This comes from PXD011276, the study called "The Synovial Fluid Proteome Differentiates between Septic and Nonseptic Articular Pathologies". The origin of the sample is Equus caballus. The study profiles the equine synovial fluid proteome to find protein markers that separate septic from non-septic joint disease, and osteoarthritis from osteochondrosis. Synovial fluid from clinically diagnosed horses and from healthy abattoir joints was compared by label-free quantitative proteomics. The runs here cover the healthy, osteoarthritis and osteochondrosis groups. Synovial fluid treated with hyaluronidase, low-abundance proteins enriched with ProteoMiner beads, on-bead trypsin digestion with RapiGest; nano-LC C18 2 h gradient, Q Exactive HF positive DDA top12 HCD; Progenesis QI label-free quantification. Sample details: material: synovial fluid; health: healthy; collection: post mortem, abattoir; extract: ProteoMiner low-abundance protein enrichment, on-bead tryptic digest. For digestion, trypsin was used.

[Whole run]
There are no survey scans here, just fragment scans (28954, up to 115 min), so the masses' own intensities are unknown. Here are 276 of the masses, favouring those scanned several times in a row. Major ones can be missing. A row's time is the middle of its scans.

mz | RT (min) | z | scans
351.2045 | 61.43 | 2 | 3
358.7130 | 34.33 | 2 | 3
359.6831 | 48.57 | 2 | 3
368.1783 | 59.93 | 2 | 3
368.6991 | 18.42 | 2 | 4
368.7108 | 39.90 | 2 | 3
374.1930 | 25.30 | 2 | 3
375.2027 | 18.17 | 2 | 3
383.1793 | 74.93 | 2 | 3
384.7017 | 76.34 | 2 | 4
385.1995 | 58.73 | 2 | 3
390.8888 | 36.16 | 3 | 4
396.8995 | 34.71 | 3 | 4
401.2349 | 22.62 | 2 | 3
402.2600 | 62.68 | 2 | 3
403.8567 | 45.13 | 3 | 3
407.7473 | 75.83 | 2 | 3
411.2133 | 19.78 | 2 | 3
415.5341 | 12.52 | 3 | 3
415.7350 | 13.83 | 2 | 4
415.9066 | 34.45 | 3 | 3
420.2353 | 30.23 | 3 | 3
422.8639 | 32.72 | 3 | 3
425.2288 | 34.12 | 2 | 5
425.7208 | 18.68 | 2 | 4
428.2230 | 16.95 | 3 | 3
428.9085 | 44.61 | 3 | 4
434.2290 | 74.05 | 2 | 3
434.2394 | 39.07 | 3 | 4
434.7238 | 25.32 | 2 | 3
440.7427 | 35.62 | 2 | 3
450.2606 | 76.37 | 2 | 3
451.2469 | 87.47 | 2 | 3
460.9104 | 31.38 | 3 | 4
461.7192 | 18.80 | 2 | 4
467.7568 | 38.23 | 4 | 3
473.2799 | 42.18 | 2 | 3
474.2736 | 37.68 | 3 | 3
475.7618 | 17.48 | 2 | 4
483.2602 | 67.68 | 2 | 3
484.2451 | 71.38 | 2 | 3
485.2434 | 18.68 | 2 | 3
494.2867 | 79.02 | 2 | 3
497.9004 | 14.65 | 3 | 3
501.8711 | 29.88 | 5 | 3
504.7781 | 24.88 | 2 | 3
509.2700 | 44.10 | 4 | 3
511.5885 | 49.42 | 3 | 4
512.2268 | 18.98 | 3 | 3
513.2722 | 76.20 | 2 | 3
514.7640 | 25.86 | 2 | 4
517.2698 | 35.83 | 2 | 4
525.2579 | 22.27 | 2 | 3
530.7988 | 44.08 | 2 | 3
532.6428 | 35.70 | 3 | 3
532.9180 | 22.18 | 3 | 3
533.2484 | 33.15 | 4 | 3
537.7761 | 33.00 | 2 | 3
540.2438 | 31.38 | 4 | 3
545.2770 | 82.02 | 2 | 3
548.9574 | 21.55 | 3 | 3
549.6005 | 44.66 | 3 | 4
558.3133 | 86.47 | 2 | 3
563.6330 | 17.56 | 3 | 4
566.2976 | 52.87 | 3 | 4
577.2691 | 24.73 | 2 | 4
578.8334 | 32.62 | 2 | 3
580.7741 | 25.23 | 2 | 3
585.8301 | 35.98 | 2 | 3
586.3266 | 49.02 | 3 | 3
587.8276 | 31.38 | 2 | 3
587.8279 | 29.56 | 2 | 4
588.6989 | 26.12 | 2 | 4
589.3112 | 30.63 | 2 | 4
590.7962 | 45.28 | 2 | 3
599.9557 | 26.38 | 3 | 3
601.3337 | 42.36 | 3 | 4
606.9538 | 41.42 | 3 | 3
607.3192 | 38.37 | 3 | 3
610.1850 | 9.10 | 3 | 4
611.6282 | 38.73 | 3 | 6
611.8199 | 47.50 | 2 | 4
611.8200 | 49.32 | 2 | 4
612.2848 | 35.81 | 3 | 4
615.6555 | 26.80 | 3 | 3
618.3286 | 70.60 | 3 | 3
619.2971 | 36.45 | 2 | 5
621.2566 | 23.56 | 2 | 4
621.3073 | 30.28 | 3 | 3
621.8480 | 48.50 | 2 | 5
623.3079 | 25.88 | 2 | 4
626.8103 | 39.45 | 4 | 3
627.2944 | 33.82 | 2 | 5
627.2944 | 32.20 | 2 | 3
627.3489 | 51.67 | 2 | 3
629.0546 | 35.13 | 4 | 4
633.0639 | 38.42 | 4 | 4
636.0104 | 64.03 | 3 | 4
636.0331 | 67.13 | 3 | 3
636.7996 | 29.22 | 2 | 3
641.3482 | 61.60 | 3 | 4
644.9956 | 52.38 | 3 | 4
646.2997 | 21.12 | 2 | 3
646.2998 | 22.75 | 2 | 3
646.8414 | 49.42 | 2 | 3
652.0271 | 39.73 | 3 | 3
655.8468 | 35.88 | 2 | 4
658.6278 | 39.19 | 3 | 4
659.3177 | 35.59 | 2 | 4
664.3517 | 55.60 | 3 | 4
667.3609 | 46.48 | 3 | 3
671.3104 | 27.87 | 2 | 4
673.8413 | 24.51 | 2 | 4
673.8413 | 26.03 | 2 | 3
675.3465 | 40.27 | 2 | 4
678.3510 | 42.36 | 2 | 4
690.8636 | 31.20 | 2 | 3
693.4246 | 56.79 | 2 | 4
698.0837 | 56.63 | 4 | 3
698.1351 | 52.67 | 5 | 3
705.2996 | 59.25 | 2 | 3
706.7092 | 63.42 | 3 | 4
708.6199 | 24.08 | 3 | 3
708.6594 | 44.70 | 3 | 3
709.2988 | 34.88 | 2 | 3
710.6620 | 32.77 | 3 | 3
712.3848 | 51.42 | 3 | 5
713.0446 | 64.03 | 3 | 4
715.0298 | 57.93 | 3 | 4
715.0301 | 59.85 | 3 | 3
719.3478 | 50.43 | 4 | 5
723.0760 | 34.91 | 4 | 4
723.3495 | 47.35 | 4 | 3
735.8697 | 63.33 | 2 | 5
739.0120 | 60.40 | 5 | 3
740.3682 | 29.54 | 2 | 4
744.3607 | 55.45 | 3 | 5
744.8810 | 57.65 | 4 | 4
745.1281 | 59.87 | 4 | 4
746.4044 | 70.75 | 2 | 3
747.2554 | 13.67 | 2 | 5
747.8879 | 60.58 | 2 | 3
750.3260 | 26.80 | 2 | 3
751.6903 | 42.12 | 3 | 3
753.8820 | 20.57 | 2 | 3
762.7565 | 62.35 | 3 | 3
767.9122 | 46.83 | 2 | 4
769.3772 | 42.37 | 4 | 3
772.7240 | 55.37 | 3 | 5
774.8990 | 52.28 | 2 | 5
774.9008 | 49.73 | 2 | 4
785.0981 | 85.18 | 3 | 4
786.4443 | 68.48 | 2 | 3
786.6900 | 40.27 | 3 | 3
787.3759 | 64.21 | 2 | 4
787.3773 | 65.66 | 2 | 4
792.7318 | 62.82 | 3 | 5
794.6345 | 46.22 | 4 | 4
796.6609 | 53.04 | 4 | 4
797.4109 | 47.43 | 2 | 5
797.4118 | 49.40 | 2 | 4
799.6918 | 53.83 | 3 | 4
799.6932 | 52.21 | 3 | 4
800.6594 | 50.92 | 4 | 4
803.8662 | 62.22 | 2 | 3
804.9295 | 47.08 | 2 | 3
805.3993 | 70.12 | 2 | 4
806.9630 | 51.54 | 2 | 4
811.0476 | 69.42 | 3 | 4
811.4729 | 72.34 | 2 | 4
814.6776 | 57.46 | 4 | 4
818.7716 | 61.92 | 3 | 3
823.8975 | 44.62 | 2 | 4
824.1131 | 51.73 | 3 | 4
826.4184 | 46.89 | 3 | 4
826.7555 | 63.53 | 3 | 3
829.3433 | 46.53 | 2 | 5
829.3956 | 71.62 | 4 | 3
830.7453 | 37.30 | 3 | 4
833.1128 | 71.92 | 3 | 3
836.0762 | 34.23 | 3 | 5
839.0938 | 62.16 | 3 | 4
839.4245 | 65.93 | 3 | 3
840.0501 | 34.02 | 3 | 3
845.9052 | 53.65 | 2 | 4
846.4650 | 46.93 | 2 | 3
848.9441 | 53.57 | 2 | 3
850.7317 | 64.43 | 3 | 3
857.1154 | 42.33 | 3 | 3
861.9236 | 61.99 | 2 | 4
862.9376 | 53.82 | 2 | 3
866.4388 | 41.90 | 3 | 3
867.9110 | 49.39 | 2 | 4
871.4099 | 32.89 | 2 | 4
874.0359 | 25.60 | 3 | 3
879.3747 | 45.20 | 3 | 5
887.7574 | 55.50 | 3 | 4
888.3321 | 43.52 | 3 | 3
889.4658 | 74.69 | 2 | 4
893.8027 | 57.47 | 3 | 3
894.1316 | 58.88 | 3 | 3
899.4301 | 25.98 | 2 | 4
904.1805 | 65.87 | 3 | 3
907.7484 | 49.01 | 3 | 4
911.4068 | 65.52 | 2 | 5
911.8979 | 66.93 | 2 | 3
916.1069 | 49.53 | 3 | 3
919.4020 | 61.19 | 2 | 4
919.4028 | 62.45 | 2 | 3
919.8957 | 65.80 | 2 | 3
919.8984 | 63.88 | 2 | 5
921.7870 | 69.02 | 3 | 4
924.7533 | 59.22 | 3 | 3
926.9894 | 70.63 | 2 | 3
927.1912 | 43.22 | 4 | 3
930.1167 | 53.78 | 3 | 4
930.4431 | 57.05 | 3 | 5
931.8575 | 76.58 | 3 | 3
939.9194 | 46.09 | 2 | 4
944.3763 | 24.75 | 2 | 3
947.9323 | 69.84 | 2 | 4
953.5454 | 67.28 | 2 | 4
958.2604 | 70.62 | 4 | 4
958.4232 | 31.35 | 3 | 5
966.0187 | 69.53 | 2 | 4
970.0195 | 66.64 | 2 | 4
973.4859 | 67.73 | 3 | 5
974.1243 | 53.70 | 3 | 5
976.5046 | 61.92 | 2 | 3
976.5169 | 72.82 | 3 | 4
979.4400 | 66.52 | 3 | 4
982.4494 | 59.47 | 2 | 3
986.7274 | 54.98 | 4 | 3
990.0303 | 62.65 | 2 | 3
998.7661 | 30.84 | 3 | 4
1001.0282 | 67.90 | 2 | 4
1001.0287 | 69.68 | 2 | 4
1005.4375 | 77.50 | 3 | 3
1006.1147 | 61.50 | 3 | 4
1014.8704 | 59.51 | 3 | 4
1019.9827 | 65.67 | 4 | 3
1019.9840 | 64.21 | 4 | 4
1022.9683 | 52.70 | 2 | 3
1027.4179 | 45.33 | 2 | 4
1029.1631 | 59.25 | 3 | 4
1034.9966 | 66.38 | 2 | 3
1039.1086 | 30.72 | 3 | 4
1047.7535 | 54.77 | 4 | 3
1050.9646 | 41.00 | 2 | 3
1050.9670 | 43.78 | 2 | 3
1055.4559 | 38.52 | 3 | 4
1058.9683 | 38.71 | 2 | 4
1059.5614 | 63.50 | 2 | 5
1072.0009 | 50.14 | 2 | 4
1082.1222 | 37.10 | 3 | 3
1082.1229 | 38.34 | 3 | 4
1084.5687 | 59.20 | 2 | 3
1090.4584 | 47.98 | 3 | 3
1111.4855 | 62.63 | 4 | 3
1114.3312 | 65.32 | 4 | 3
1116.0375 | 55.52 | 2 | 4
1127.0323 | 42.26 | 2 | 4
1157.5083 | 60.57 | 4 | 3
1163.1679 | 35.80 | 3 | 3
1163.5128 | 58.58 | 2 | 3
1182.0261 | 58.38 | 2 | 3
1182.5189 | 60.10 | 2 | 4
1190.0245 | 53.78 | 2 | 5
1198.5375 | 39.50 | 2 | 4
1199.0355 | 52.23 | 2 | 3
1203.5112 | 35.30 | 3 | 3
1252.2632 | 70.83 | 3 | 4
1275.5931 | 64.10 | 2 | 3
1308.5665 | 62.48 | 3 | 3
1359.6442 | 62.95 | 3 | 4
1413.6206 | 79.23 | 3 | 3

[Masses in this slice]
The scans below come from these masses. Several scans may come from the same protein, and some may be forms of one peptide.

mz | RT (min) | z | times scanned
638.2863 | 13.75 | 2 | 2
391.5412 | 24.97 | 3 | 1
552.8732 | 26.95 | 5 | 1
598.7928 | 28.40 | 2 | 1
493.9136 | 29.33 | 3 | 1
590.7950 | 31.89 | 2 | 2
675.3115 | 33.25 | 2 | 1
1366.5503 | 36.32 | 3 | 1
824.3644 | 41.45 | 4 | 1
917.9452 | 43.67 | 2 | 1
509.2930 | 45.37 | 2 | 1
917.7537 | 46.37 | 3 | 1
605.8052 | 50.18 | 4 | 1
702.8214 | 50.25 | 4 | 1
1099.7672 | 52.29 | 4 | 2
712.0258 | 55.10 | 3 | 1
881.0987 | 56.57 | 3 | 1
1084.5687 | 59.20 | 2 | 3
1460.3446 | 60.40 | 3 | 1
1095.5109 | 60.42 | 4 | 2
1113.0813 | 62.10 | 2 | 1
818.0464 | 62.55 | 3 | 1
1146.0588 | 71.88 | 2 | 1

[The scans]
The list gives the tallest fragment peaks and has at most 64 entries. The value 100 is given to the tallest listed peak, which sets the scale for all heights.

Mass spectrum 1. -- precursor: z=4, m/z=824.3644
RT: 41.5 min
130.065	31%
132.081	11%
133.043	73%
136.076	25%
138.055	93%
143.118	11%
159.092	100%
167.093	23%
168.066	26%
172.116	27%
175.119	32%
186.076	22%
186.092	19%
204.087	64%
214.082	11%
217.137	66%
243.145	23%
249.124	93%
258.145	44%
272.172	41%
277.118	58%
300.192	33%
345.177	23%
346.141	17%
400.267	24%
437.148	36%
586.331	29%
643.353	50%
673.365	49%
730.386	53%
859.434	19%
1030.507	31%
Sequences that fit: not identified

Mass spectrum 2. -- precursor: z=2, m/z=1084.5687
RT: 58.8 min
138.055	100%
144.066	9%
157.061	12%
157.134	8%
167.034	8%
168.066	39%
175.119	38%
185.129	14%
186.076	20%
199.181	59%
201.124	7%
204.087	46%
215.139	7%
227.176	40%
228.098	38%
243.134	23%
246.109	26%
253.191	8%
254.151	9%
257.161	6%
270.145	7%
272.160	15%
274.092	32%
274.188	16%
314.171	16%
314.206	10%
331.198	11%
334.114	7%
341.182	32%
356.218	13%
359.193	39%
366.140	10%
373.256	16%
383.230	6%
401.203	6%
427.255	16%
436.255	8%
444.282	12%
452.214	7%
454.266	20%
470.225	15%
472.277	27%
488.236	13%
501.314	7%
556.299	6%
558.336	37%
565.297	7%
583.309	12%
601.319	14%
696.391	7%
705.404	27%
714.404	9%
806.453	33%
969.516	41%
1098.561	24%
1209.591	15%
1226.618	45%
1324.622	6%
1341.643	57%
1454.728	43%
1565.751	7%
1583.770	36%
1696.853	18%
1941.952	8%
Sequences that fit:
1. LISSALELDQEYTFGQVVR [0.99]
From: Complement factor H (CFH, F7E3H8)
Annotation: 157.134 = int AL-CO; 175.119 = y(1); 185.129 = int AL; 199.181 = a(2); 201.124 = int IS; 215.139 = int LE-CO; 227.176 = b(2); 228.098 = int SSA-H2O; 243.134 = int LE; 246.109 = int SSA; 254.151 = int SAL-H2O; 257.161 = y(2)-NH3; 272.160 = int SAL; 274.188 = y(2); 314.171 = int ALE; 314.206 = b(3); 356.218 = int LEL; 359.193 = int ISSA; 373.256 = y(3); 383.230 = b(4)-H2O; 401.203 = int SALE; 427.255 = int ALEL; 444.282 = a(5); 454.266 = b(5)-H2O; 472.277 = b(5); 501.314 = y(4); 558.336 = y(5); 696.391 = b(7)-H2O; 705.404 = y(6); 714.404 = b(7); 806.453 = y(7); 969.516 = y(8); 1098.561 = y(9); 1209.591 = y(10)-NH3; 1226.618 = y(10); 1324.622 = y(11)-NH3; 1341.643 = y(11); 1454.728 = y(12); 1565.751 = y(13)-H2O; 1583.770 = y(13); 1696.853 = y(14); 1941.952 = y(17)

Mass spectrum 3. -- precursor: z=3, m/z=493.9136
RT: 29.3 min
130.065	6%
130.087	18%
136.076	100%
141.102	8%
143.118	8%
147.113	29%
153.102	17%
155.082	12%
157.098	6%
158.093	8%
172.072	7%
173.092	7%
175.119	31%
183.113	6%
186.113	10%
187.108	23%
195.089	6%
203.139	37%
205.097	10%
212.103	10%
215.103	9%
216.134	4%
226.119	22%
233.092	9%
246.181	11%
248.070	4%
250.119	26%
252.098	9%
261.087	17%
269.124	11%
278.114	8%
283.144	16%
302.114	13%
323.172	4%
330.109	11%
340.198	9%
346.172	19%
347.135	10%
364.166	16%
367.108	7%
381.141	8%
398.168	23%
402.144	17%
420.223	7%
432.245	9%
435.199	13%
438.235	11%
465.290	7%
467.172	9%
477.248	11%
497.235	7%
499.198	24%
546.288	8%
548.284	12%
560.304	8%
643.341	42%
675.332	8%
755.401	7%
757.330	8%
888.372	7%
Sequences that fit:
1. SC(+57.02)GPPPQLPNGEVK [0.99]
From: Complement factor H (CFH, F7E3H8)
Annotation: 130.087 = y(1)-NH3; 147.113 = y(1); 246.181 = y(2); 248.070 = b(2); 402.144 = b(4); 432.245 = y(4); 499.198 = b(5); 546.288 = y(5); 643.341 = y(6)

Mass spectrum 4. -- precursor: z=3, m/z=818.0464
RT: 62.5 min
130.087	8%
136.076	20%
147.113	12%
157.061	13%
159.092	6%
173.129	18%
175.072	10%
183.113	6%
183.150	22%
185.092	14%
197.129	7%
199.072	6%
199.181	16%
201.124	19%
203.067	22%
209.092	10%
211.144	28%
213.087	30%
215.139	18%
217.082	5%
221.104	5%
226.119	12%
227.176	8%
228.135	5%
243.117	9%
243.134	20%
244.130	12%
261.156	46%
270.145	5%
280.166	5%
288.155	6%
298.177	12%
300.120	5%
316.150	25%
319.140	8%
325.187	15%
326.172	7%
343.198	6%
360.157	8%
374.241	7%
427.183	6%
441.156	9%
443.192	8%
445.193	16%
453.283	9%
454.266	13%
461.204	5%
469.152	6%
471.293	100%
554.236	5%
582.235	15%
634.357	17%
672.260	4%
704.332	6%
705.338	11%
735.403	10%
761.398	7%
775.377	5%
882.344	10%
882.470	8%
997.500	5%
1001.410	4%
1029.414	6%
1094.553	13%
Sequences that fit:
1. SDIEIENGFISEPDFTYPLNK and an aluminium ion in place of three protons (+23.958 Da), position not fixed by the fragments [0.90]
From: Complement factor H (CFH, F7E3H8)
Annotation: 130.087 = y(1)-NH3; 136.076 = imm. Y; 147.113 = y(1); 173.129 = int IS-CO; 175.072 = a(2); 183.113 = int IS-H2O; 183.150 = int PL-CO; 185.092 = int PD-CO; 199.072 = int SE-H2O; 201.124 = int IS; 203.067 = b(2); 211.144 = int PL; 213.087 = int PD; 215.139 = int IE-CO; 217.082 = int SE; 228.135 = int LN; 243.134 = int IE; 244.130 = y(2)-NH3; 261.156 = y(2); 288.155 = a(3); 316.150 = b(3); 319.140 = int NGF; 325.187 = int PLN; 360.157 = int PDF; 374.241 = y(3); 441.156 = a(4); 453.283 = y(4)-H2O; 454.266 = y(4)-NH3; 461.204 = int PDFT; 469.152 = b(4); 471.293 = y(4); 582.235 = b(5); 634.357 = y(5); 735.403 = y(6); 882.344 = b(8); 882.470 = y(7); 997.500 = y(8); 1001.410 = a(9); 1029.414 = b(9); 1094.553 = y(9)

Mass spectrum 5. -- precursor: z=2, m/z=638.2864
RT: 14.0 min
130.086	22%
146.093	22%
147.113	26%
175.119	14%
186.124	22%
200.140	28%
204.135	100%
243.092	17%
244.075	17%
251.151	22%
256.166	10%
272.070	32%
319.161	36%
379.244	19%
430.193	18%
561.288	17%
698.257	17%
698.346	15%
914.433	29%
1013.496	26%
Sequences that fit:
1. QC(+57.02)TSTHLEN(+0.98)GK [0.99]
From: a variant or close relative of Complement factor H (CFH, F7E3H8)
Annotation: 130.086 = y(1)-NH3; 147.113 = y(1); 186.124 = y(2)-H2O; 204.135 = y(2); 251.151 = int HL; 272.070 = b(2)-NH3; 319.161 = y(3); 430.193 = y(4)-H2O; 561.288 = y(5); 698.257 = b(6)-NH3; 698.346 = y(6)

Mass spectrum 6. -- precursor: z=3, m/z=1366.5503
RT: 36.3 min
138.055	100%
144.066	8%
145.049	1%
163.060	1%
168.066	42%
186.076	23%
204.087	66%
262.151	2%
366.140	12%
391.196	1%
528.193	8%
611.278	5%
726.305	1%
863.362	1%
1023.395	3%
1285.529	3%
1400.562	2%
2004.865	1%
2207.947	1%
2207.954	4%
Sequences that fit:
1. LNYTLDYVC(+57.02)HDGYESR, glycosylated (about 2093 Da of glycan, composition uncertain) [0.90]
From: Complement factor H (CFH, F7E3H8)
Annotation: 138.055 = HexNAc fragment oxonium; 144.066 = HexNAc fragment oxonium; 168.066 = HexNAc-2H2O oxonium; 186.076 = HexNAc-H2O oxonium; 204.087 = HexNAc oxonium; 262.151 = y(2); 366.140 = HexHexNAc oxonium; 391.196 = b(3); 528.193 = Hex2HexNAc oxonium; 611.278 = y(5); 726.305 = y(6); 863.362 = y(7); 1023.395 = y(8); 1285.529 = y(10); 1400.562 = y(11); 2004.865 = Y0; 2207.954 = Y1

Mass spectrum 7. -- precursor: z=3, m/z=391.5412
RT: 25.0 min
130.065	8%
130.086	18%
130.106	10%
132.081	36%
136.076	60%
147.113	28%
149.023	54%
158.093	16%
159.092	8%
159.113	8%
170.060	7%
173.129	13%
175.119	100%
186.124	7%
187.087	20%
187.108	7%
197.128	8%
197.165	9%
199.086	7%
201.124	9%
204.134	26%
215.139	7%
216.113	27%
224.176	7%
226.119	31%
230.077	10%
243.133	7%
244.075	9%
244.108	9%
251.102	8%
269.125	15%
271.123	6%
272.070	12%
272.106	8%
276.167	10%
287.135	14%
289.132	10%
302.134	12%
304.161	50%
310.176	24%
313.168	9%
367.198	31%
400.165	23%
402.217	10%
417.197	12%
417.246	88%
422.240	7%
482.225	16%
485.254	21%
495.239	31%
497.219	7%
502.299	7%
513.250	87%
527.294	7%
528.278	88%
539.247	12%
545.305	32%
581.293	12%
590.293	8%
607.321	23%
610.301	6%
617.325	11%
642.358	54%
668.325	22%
Sequences that fit:
1. EC(+57.02)KIPQIER [0.99]
From: Complement factor H (CFH, F7E3H8)
Annotation: 158.093 = y(1)-NH3; 175.119 = y(1); 215.139 = int IE-CO; 226.119 = int PQ; 243.133 = int IE; 272.070 = b(2)-H2O; 287.135 = y(2)-NH3; 289.132 = int C(+57.02)K; 304.161 = y(2); 313.168 = y(5)-NH3^2; 400.165 = b(3)-H2O; 402.217 = int C(+57.02)KI; 417.246 = y(3); 513.250 = b(4)-H2O; 527.294 = y(4)-H2O; 528.278 = y(4)-NH3; 545.305 = y(4); 610.301 = b(5)-H2O; 642.358 = y(5)

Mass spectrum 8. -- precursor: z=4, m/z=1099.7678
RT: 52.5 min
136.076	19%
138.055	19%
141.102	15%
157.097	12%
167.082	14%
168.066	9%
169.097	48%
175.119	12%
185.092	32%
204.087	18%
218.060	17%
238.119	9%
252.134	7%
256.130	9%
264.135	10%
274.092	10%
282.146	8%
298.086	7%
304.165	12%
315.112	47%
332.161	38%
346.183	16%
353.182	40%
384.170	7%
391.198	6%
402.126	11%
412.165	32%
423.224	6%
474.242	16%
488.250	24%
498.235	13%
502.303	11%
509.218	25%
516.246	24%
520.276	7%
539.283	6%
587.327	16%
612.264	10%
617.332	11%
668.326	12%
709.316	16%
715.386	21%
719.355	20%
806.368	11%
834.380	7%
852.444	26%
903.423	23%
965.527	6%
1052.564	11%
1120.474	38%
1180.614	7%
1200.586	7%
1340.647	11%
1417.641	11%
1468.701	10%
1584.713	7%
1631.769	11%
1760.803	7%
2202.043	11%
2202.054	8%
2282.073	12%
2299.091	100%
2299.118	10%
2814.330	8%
Sequences that fit:
1. C(+57.02)GPPPPIDNGDITTFPSPAYPPGSTVEYQC(+57.02)QSLHQLQGNR [0.99]
From: a variant or close relative of Complement factor H (CFH, F7E3H8)
Annotation: 136.076 = imm. Y; 141.102 = int PA-CO; 157.097 = int PS-CO; 167.082 = int PS-H2O; 169.097 = int PA; 175.119 = y(1); 185.092 = int PS; 218.060 = b(2); 238.119 = int SPA-H2O; 252.134 = int GPP; 256.130 = int SPA; 264.135 = int PSP-H2O; 282.146 = int PSP; 315.112 = b(3); 332.161 = int FPS; 346.183 = y(3); 353.182 = int PSPA; 384.170 = a(4); 402.126 = int DNGD; 412.165 = b(4); 423.224 = int PPID; 474.242 = y(4); 502.303 = int PPPPI; 509.218 = b(5); 516.246 = int PSPAY; 520.276 = int PPPID; 539.283 = int PPGSTV; 587.327 = y(5); 612.264 = int PIDNGD; 617.332 = int PPPPID; 715.386 = y(6); 719.355 = b(7); 834.380 = b(8); 852.444 = y(7); 965.527 = y(8); 1052.564 = y(9); 1120.474 = b(11); 1180.614 = y(10); 1340.647 = y(11); 1417.641 = b(14)-H2O; 1468.701 = y(12); 1631.769 = y(13); 1760.803 = y(14); 2202.043 = y(19); 2282.073 = y(20)-NH3; 2299.091 = y(20); 2814.330 = y(25)

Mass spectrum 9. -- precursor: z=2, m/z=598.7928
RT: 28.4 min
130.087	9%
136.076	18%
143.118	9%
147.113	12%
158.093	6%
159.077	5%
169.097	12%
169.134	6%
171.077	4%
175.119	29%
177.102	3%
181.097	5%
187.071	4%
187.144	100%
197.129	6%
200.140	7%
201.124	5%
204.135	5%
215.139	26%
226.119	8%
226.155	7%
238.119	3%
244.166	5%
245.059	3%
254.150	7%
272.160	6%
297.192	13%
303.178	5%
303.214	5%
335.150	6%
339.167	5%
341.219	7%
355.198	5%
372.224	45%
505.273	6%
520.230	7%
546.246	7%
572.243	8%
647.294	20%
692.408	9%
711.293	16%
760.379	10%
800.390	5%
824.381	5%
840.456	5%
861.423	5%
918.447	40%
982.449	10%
Sequences that fit:
1. TLGTITM(+15.99)QC(+57.02)R [0.99]
From: Complement factor H (CFH, F7E3H8)
Annotation: 158.093 = y(1)-NH3; 159.077 = int GT; 175.119 = y(1); 187.144 = a(2); 197.129 = b(2)-H2O; 215.139 = b(2); 244.166 = a(3); 254.150 = b(3)-H2O; 272.160 = b(3); 335.150 = y(2); 355.198 = b(4)-H2O; 546.246 = y(4)-CH4SO; 647.294 = y(5)-CH4SO; 711.293 = y(5); 760.379 = y(6)-CH4SO; 824.381 = y(6); 861.423 = y(7)-CH4SO; 918.447 = y(8)-CH4SO; 982.449 = y(8)

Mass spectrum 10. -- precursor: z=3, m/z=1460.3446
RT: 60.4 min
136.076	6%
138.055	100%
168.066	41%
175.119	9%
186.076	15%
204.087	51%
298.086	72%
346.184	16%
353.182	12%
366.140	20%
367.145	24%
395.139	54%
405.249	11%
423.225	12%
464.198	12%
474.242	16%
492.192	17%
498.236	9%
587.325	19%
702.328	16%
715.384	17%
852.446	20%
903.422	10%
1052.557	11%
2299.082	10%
Sequences that fit:
1. C(+39.99)GPPPPIDNGDITTFPSPAYPPGSTVEYQC(+57.02)QSLHQLQGNR [0.40]
From: a variant or close relative of Complement factor H (CFH, F7E3H8), if the peptide is right
Annotation: 136.076 = imm. Y; 175.119 = y(1); 298.086 = b(3); 346.184 = y(3); 353.182 = int PSPA; 367.145 = a(4); 395.139 = b(4); 405.249 = int PPPI; 423.225 = int PPID; 464.198 = a(5); 474.242 = y(4); 492.192 = b(5); 587.325 = y(5); 702.328 = b(7); 715.384 = y(6); 852.446 = y(7); 1052.557 = y(9); 2299.082 = y(20)

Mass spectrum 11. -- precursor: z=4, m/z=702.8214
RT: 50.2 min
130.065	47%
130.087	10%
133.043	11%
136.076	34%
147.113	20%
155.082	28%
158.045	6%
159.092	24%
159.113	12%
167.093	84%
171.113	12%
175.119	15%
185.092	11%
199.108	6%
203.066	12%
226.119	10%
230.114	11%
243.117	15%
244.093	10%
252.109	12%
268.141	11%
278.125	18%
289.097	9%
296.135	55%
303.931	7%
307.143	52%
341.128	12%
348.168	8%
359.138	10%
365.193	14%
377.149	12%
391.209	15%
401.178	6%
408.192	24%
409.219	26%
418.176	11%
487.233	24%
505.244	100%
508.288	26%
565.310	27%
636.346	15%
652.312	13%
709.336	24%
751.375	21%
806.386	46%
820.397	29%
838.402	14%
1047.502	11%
Sequences that fit:
1. (+57.02)-HTIVGADSVQC(+57.02)YHFGWSPGFPTC(+57.02)K [0.65]
2. H(+57.02)TIVGADSVQC(+57.02)YHFGWSPGFPTC(+57.02)K [0.05]
These differ only in where the modification sits.
From: Complement factor H (CFH, F7E3H8), if the peptide is right
Annotation for the leading candidate: 130.087 = y(1)-NH3; 133.043 = imm. C(cam); 136.076 = imm. Y; 147.113 = y(1); 155.082 = int PG; 159.092 = imm. W; 167.093 = a(1); 171.113 = int PT-CO; 185.092 = int SP; 199.108 = int PT; 203.066 = int DS; 244.093 = int GAD; 268.141 = a(2); 278.125 = b(2)-H2O; 289.097 = int QC(+57.02); 296.135 = b(2); 307.143 = y(2); 341.128 = int PTC(+57.02)-H2O; 359.138 = int PTC(+57.02); 391.209 = b(3)-H2O; 408.192 = y(3); 409.219 = b(3); 487.233 = y(4)-H2O; 505.244 = y(4); 508.288 = b(4); 565.310 = b(5); 636.346 = b(6); 652.312 = y(5); 709.336 = y(6); 751.375 = b(7); 806.386 = y(7); 820.397 = b(8)-H2O; 838.402 = b(8)

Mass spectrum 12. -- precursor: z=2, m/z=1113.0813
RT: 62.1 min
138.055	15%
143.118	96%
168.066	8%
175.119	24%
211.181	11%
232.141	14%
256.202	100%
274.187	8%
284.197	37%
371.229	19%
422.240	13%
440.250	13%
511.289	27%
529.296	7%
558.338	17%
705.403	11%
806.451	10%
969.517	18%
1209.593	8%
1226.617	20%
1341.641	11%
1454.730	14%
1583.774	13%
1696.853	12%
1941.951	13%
Against scan 2, this peptide measures about 57.03 Da heavier. Shared peaks include that scan's y(7), y(8), y(10), y(11), y(12), y(13), y(14) and y(17). Shifted by that mass: that scan's b(2) to 284.197, b(3) to 371.229, b(5) to 529.296.
Sequences that fit:
1. (+57.02)-LISSALELDQEYTFGQVVR [0.65]
From: Complement factor H (CFH, F7E3H8), if the peptide is right
Annotation: 143.118 = a(1); 175.119 = y(1); 256.202 = a(2); 274.187 = y(2); 284.197 = b(2); 371.229 = b(3); 440.250 = b(4)-H2O; 511.289 = b(5)-H2O; 529.296 = b(5); 558.338 = y(5); 705.403 = y(6); 806.451 = y(7); 969.517 = y(8); 1209.593 = y(10)-NH3; 1226.617 = y(10); 1341.641 = y(11); 1454.730 = y(12); 1583.774 = y(13); 1696.853 = y(14); 1941.951 = y(17)

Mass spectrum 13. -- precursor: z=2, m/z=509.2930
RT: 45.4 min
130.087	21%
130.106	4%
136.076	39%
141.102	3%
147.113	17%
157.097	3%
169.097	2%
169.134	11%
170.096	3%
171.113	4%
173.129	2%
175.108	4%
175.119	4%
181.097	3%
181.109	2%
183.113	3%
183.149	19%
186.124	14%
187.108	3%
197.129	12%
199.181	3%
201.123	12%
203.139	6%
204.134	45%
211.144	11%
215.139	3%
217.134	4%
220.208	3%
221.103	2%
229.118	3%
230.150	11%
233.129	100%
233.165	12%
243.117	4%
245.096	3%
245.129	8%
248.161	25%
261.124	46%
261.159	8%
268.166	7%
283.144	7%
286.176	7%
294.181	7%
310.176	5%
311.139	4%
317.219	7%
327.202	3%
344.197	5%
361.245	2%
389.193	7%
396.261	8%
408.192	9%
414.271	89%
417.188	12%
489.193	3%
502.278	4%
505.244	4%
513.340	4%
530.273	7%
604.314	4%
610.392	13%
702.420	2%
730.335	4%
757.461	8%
Sequences that fit:
1. PYFPVPIGK [0.99]
From: Complement factor H (CFH, F7E3H8)
Annotation: 130.087 = y(1)-NH3; 136.076 = imm. Y; 147.113 = y(1); 169.134 = int PV-CO; 171.113 = int IG; 183.149 = int PI-CO; 186.124 = y(2)-H2O; 187.108 = y(2)-NH3; 197.129 = int PV; 204.134 = y(2); 211.144 = int PI; 217.134 = int FP-CO; 233.129 = a(2); 245.129 = int FP; 261.124 = b(2); 268.166 = int PIG; 283.144 = int YF-CO; 294.181 = int PVP; 311.139 = int YF; 317.219 = y(3); 344.197 = int FPV; 396.261 = y(4)-H2O; 408.192 = b(3); 414.271 = y(4); 505.244 = b(4); 513.340 = y(5); 604.314 = b(5); 610.392 = y(6); 757.461 = y(7)

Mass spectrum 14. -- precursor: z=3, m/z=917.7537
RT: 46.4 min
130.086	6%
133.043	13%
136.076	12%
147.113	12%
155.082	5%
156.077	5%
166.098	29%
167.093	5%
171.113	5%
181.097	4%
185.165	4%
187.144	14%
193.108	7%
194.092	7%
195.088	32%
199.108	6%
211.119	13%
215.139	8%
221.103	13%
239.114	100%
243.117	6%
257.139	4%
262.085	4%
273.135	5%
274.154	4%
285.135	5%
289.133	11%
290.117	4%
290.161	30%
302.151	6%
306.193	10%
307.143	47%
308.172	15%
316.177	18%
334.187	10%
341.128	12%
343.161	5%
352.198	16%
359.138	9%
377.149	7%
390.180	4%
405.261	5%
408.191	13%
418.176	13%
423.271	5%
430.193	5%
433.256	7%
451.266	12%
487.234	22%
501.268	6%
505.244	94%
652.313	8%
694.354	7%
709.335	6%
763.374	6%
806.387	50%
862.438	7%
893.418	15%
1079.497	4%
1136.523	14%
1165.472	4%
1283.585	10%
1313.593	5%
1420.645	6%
Sequences that fit:
1. HTIVGADSVQC(+57.02)YHFGWSPGFPTC(+57.02)K [0.99]
From: Complement factor H (CFH, F7E3H8)
Annotation: 130.086 = y(1)-NH3; 133.043 = imm. C(cam); 136.076 = imm. Y; 147.113 = y(1); 155.082 = int PG; 171.113 = int PT-CO; 181.097 = int PT-H2O; 187.144 = int TI-CO; 199.108 = int PT; 211.119 = a(2); 215.139 = int TI; 221.103 = b(2)-H2O; 239.114 = b(2); 257.139 = int HF-CO; 262.085 = int TC(+57.02); 285.135 = int HF; 289.133 = y(2)-H2O; 290.117 = y(2)-NH3; 302.151 = int PGF; 307.143 = y(2); 334.187 = b(3)-H2O; 341.128 = int PTC(+57.02)-H2O; 343.161 = int VGAD; 352.198 = b(3); 359.138 = int PTC(+57.02); 390.180 = y(3)-H2O; 408.191 = y(3); 423.271 = a(4); 430.193 = int DSVQ; 433.256 = b(4)-H2O; 451.266 = b(4); 487.234 = y(4)-H2O; 505.244 = y(4); 652.313 = y(5); 694.354 = b(7); 709.335 = y(6); 763.374 = b(8)-H2O; 806.387 = y(7); 862.438 = b(9)-H2O; 893.418 = y(8); 1079.497 = y(9); 1136.523 = y(10); 1283.585 = y(11); 1313.593 = b(12)-H2O; 1420.645 = y(12)

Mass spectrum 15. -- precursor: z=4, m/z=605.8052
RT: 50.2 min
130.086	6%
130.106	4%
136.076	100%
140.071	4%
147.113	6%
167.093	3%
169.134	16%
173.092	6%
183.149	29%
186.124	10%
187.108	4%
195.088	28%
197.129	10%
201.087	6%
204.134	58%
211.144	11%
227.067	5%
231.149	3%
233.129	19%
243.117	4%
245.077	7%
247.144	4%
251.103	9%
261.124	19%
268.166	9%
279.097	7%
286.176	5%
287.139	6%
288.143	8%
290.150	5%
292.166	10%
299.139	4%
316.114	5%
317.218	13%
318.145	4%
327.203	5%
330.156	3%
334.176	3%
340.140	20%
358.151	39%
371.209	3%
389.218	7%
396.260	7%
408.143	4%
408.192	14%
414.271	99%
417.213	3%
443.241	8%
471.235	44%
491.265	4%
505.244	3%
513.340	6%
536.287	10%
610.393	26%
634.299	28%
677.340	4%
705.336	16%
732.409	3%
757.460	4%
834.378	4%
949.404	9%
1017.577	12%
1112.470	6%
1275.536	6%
Sequences that fit: no confident match

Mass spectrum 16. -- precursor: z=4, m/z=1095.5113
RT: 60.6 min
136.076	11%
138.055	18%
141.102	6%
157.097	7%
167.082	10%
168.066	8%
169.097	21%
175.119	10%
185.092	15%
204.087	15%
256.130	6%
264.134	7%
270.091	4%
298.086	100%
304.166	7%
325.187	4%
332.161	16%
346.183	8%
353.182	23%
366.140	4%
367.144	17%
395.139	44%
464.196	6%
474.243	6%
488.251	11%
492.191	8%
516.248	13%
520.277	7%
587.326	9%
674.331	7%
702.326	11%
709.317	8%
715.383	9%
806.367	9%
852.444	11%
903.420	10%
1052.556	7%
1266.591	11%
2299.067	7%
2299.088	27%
Sequences that fit:
1. C(+39.99)GPPPPIDNGDITTFPSPAYPPGSTVEYQC(+57.02)QSLHQLQGNR [0.40]
From: a variant or close relative of Complement factor H (CFH, F7E3H8), if the peptide is right
Annotation: 136.076 = imm. Y; 141.102 = int PA-CO; 157.097 = int PS-CO; 167.082 = int PS-H2O; 169.097 = int PA; 175.119 = y(1); 185.092 = int PS; 256.130 = int SPA; 270.091 = a(3); 298.086 = b(3); 332.161 = int FPS; 346.183 = y(3); 353.182 = int PSPA; 367.144 = a(4); 395.139 = b(4); 464.196 = a(5); 474.243 = y(4); 492.191 = b(5); 516.248 = int PSPAY; 520.277 = int PPPID; 587.326 = y(5); 674.331 = a(7); 702.326 = b(7); 715.383 = y(6); 852.444 = y(7); 1052.556 = y(9); 2299.088 = y(20)

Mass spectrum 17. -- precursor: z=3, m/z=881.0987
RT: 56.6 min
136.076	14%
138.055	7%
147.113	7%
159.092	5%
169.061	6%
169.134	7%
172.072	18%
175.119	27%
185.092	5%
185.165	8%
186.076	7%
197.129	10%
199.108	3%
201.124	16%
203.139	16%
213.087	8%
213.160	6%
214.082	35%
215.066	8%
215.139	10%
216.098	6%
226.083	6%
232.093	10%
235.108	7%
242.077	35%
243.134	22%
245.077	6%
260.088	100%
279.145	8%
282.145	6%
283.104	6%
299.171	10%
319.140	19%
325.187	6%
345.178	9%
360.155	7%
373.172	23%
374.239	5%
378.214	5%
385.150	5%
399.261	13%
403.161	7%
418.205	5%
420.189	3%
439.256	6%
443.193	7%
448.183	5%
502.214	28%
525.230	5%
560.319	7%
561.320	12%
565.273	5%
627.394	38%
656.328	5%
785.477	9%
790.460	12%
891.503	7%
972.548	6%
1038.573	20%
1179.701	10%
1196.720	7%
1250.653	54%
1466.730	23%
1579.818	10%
Sequences that fit:
1. (+57.02)-SDIEIENGFISEPDFTYPLNKR [0.75]
From: Complement factor H (CFH, F7E3H8), if the peptide is right
Annotation: 136.076 = imm. Y; 172.072 = int NG; 175.119 = y(1); 185.092 = int PD-CO; 201.124 = int IS; 213.087 = int PD; 215.139 = int IE-CO; 232.093 = a(2); 242.077 = b(2)-H2O; 243.134 = int IE; 260.088 = b(2); 319.140 = int NGF; 325.187 = int PLN; 345.178 = a(3); 360.155 = int PDF; 373.172 = b(3); 448.183 = int ENGF; 502.214 = b(4); 627.394 = y(5); 790.460 = y(6); 891.503 = y(7); 1038.573 = y(8); 1250.653 = y(10); 1466.730 = y(12); 1579.818 = y(13)

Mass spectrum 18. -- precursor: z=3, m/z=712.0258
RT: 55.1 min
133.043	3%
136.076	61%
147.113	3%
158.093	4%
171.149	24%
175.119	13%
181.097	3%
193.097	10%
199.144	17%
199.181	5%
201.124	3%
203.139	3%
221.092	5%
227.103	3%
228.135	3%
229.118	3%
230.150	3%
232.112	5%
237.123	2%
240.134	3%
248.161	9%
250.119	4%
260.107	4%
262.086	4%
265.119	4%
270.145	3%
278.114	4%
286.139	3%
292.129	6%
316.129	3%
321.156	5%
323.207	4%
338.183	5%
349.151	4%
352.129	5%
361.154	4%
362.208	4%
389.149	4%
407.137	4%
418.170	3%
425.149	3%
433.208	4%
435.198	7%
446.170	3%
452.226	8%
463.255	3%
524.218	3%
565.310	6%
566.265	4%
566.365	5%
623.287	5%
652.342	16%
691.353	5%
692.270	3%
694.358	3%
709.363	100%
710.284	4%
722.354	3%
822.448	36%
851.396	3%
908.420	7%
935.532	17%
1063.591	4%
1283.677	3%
Sequences that fit:
1. VVYTC(+57.02)VEGYQLIGSINYR [0.99]
From: Complement factor H (CFH, F7E3H8)
Annotation: 133.043 = imm. C(cam); 136.076 = imm. Y; 158.093 = y(1)-NH3; 171.149 = a(2); 175.119 = y(1); 193.097 = int GY-CO; 199.144 = b(2); 201.124 = int SI; 221.092 = int GY; 228.135 = int IN; 229.118 = int VE; 232.112 = int C(+57.02)V-CO; 237.123 = int YT-CO; 250.119 = int NY-CO; 260.107 = int C(+57.02)V; 262.086 = int TC(+57.02); 265.119 = int YT; 278.114 = int NY; 286.139 = int VEG; 292.129 = int YQ; 321.156 = y(2)-NH3; 338.183 = y(2); 349.151 = int GYQ; 361.154 = int TC(+57.02)V; 362.208 = b(3); 389.149 = int C(+57.02)VE; 407.137 = int YTC(+57.02)-H2O; 425.149 = int YTC(+57.02); 435.198 = y(3)-NH3; 446.170 = int C(+57.02)VEG; 452.226 = y(3); 463.255 = b(4); 524.218 = int VYTC(+57.02); 565.310 = y(4); 623.287 = b(5); 652.342 = y(5); 691.353 = y(6)-H2O; 694.358 = a(6); 709.363 = y(6); 722.354 = b(6); 822.448 = y(7); 851.396 = b(7); 908.420 = b(8); 935.532 = y(8); 1063.591 = y(9); 1283.677 = y(11)

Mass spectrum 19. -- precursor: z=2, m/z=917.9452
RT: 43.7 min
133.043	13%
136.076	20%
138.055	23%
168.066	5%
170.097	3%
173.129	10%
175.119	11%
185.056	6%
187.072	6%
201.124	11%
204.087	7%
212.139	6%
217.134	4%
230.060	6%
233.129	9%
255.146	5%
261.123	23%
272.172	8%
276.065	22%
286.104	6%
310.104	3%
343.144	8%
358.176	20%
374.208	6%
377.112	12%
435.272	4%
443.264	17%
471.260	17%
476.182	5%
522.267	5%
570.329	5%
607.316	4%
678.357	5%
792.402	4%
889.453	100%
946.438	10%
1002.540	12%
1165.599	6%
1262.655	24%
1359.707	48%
Sequences that fit:
1. VTC(+57.02)DPPYIPNGVYSPR [0.99]
From: Complement factor H (CFH, F7E3H8)
Annotation: 133.043 = imm. C(cam); 136.076 = imm. Y; 173.129 = a(2); 175.119 = y(1); 201.124 = b(2); 233.129 = int PY-CO; 255.146 = y(2)-NH3; 261.123 = int PY; 272.172 = y(2); 276.065 = int C(+57.02)D; 343.144 = b(3)-H2O; 358.176 = int PPY; 374.208 = int PYI; 377.112 = int TC(+57.02)D; 471.260 = int PPYI; 476.182 = b(4); 522.267 = y(4); 678.357 = y(6); 792.402 = y(7); 889.453 = y(8); 946.438 = b(8); 1002.540 = y(9); 1165.599 = y(10); 1262.655 = y(11); 1359.707 = y(12)

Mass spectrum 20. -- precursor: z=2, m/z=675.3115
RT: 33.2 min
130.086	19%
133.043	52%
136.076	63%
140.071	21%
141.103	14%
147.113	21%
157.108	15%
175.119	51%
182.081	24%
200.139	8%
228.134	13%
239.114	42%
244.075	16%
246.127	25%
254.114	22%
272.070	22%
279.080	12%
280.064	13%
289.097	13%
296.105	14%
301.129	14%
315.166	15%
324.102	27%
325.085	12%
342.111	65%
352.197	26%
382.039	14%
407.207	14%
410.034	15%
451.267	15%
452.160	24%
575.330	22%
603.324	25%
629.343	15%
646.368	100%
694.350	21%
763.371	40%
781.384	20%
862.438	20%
Against scan 14, the neutral mass is about 1401.63 Da lighter. The peaks in common include that scan's b(2), b(3), b(4) and b(7).
Sequences that fit:
1. HTIVGADSVQC(+57.02)Y [0.99]
From: Complement factor H (CFH, F7E3H8)
Annotation: 133.043 = imm. C(cam); 136.076 = imm. Y; 182.081 = y(1); 228.134 = int VGA; 239.114 = b(2); 315.166 = int SVQ; 324.102 = y(2)-H2O; 342.111 = y(2); 352.197 = b(3); 451.267 = b(4); 452.160 = y(3)-H2O; 694.350 = b(7); 763.371 = b(8)-H2O; 781.384 = b(8); 862.438 = b(9)-H2O

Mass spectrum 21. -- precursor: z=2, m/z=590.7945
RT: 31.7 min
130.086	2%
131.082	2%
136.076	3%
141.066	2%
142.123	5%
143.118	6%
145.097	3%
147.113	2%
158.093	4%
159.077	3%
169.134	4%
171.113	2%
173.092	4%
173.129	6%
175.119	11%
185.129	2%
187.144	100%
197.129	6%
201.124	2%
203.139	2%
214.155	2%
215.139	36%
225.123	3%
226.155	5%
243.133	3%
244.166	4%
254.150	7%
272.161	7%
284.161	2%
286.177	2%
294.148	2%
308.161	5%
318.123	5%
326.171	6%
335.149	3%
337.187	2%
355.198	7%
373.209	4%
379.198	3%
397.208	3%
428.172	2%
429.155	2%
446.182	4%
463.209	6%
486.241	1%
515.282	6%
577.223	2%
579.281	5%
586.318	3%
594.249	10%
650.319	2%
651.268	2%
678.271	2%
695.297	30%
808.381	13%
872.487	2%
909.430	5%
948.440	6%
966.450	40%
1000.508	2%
Against scan 9, this peptide measures about 16.00 Da lighter. Recurring here: that scan's b(2), b(3), y(1) and y(2). Shifted by that mass: that scan's y(5) to 695.297, y(6) to 808.381, y(8) to 966.450.
Sequences that fit:
1. TLGTITMQC(+57.02)R [0.99]
From: Complement factor H (CFH, F7E3H8)
Annotation: 131.082 = int GT-CO; 141.066 = int GT-H2O; 143.118 = int LG-CO; 158.093 = y(1)-NH3; 159.077 = int GT; 171.113 = int LG; 175.119 = y(1); 187.144 = a(2); 197.129 = b(2)-H2O; 215.139 = b(2); 244.166 = a(3); 254.150 = b(3)-H2O; 272.161 = b(3); 318.123 = y(2)-NH3; 335.149 = y(2); 355.198 = b(4)-H2O; 373.209 = b(4); 446.182 = y(3)-NH3; 463.209 = y(3); 577.223 = y(4)-NH3; 594.249 = y(4); 678.271 = y(5)-NH3; 695.297 = y(5); 808.381 = y(6); 909.430 = y(7); 948.440 = y(8)-H2O; 966.450 = y(8)

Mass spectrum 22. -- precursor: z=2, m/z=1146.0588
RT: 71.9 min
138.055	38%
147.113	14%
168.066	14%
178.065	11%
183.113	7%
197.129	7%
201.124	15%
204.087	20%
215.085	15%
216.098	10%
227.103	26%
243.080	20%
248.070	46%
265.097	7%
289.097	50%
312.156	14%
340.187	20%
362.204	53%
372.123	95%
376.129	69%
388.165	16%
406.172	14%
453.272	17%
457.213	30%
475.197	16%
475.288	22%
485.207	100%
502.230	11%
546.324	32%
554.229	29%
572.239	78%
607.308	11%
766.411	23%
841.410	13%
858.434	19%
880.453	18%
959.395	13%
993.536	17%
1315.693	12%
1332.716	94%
Sequences that fit:
1. C(+39.99)VEISC(+57.02)QVPEILNGYAISQK [0.75]
From: Complement factor H (CFH, F7E3H8), if the peptide is right
Annotation: 147.113 = y(1); 183.113 = int IS-H2O; 197.129 = int VP; 201.124 = int IS; 215.085 = a(2); 216.098 = int SQ; 227.103 = int PE; 243.080 = b(2); 248.070 = int SC(+57.02); 289.097 = int C(+57.02)Q; 340.187 = int PEI; 362.204 = y(3); 372.123 = b(3); 376.129 = int SC(+57.02)Q; 388.165 = int C(+57.02)QV; 406.172 = int NGYA; 453.272 = int PEIL; 457.213 = a(4); 475.197 = int SC(+57.02)QV; 475.288 = y(4); 485.207 = b(4); 546.324 = y(5); 554.229 = b(5)-H2O; 572.239 = b(5); 766.411 = y(7); 880.453 = y(8); 959.395 = b(8); 993.536 = y(9); 1315.693 = y(12)-NH3; 1332.716 = y(12)

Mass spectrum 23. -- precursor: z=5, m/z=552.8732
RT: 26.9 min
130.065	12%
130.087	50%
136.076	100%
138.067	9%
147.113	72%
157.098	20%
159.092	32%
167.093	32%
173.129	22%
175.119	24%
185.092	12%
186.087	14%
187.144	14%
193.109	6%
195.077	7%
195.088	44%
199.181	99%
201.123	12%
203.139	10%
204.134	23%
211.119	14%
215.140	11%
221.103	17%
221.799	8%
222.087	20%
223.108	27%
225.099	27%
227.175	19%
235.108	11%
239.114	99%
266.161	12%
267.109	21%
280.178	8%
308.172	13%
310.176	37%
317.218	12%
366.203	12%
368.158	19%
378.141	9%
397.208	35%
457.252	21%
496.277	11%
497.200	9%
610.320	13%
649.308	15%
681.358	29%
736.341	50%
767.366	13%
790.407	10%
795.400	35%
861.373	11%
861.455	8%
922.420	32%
Sequences that fit:
1. LITHEESYSHKIEFNHNANVSYK [0.90]
From: Complement factor H (CFH, F7E3H8)
Annotation: 130.087 = y(1)-NH3; 136.076 = imm. Y; 147.113 = y(1); 199.181 = a(2); 227.175 = b(2); 310.176 = y(2); 368.158 = int THE; 397.208 = y(3); 496.277 = y(4); 497.200 = int THEE; 610.320 = y(5); 681.358 = y(6); 795.400 = y(7)

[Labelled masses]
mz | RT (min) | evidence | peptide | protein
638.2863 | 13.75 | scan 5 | QC(+57.02)TSTHLEN(+0.98)GK | a variant or close relative of CFH
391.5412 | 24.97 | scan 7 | EC(+57.02)KIPQIER | CFH
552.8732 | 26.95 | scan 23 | LITHEESYSHKIEFNHNANVSYK | CFH
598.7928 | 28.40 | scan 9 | TLGTITM(+15.99)QC(+57.02)R | CFH
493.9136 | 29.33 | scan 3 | SC(+57.02)GPPPQLPNGEVK | CFH
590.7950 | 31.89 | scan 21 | TLGTITMQC(+57.02)R | CFH
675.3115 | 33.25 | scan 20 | HTIVGADSVQC(+57.02)Y | CFH
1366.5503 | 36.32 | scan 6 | LNYTLDYVC(+57.02)HDGYESR with an N-glycan of about 2093 Da, composition not settled | CFH
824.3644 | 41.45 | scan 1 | no label | -
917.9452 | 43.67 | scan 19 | VTC(+57.02)DPPYIPNGVYSPR | CFH
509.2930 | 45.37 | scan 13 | PYFPVPIGK | CFH
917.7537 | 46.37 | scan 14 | HTIVGADSVQC(+57.02)YHFGWSPGFPTC(+57.02)K | CFH
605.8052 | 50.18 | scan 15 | no label | -
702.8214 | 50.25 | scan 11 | (+57.02)-HTIVGADSVQC(+57.02)YHFGWSPGFPTC(+57.02)K (uncertain) | CFH, if the peptide is right
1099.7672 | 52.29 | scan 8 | C(+57.02)GPPPPIDNGDITTFPSPAYPPGSTVEYQC(+57.02)QSLHQLQGNR | a variant or close relative of CFH
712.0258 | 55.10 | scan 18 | VVYTC(+57.02)VEGYQLIGSINYR | CFH
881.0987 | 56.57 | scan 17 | (+57.02)-SDIEIENGFISEPDFTYPLNKR (uncertain) | CFH, if the peptide is right
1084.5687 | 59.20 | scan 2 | LISSALELDQEYTFGQVVR | CFH
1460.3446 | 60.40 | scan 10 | C(+39.99)GPPPPIDNGDITTFPSPAYPPGSTVEYQC(+57.02)QSLHQLQGNR (only a guess) | a variant or close relative of CFH, if the peptide is right
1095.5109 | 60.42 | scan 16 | C(+39.99)GPPPPIDNGDITTFPSPAYPPGSTVEYQC(+57.02)QSLHQLQGNR (only a guess) | a variant or close relative of CFH, if the peptide is right
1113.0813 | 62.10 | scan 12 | (+57.02)-LISSALELDQEYTFGQVVR (uncertain) | CFH, if the peptide is right
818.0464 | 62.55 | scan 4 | SDIEIENGFISEPDFTYPLNK, carrying an aluminium ion in place of three protons (+23.958 Da) at an undetermined site | CFH
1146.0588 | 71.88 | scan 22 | C(+39.99)VEISC(+57.02)QVPEILNGYAISQK (uncertain) | CFH, if the peptide is right

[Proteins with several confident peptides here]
- Scans 2, 3, 4, 5, 6, 7, 8, 9, 13, 14, 18, 19, 20, 21 and 23: 14 peptides of Complement factor H (CFH, F7E3H8) or of its close relatives. Scans 10, 11, 12, 16, 17 and 22 may belong here too.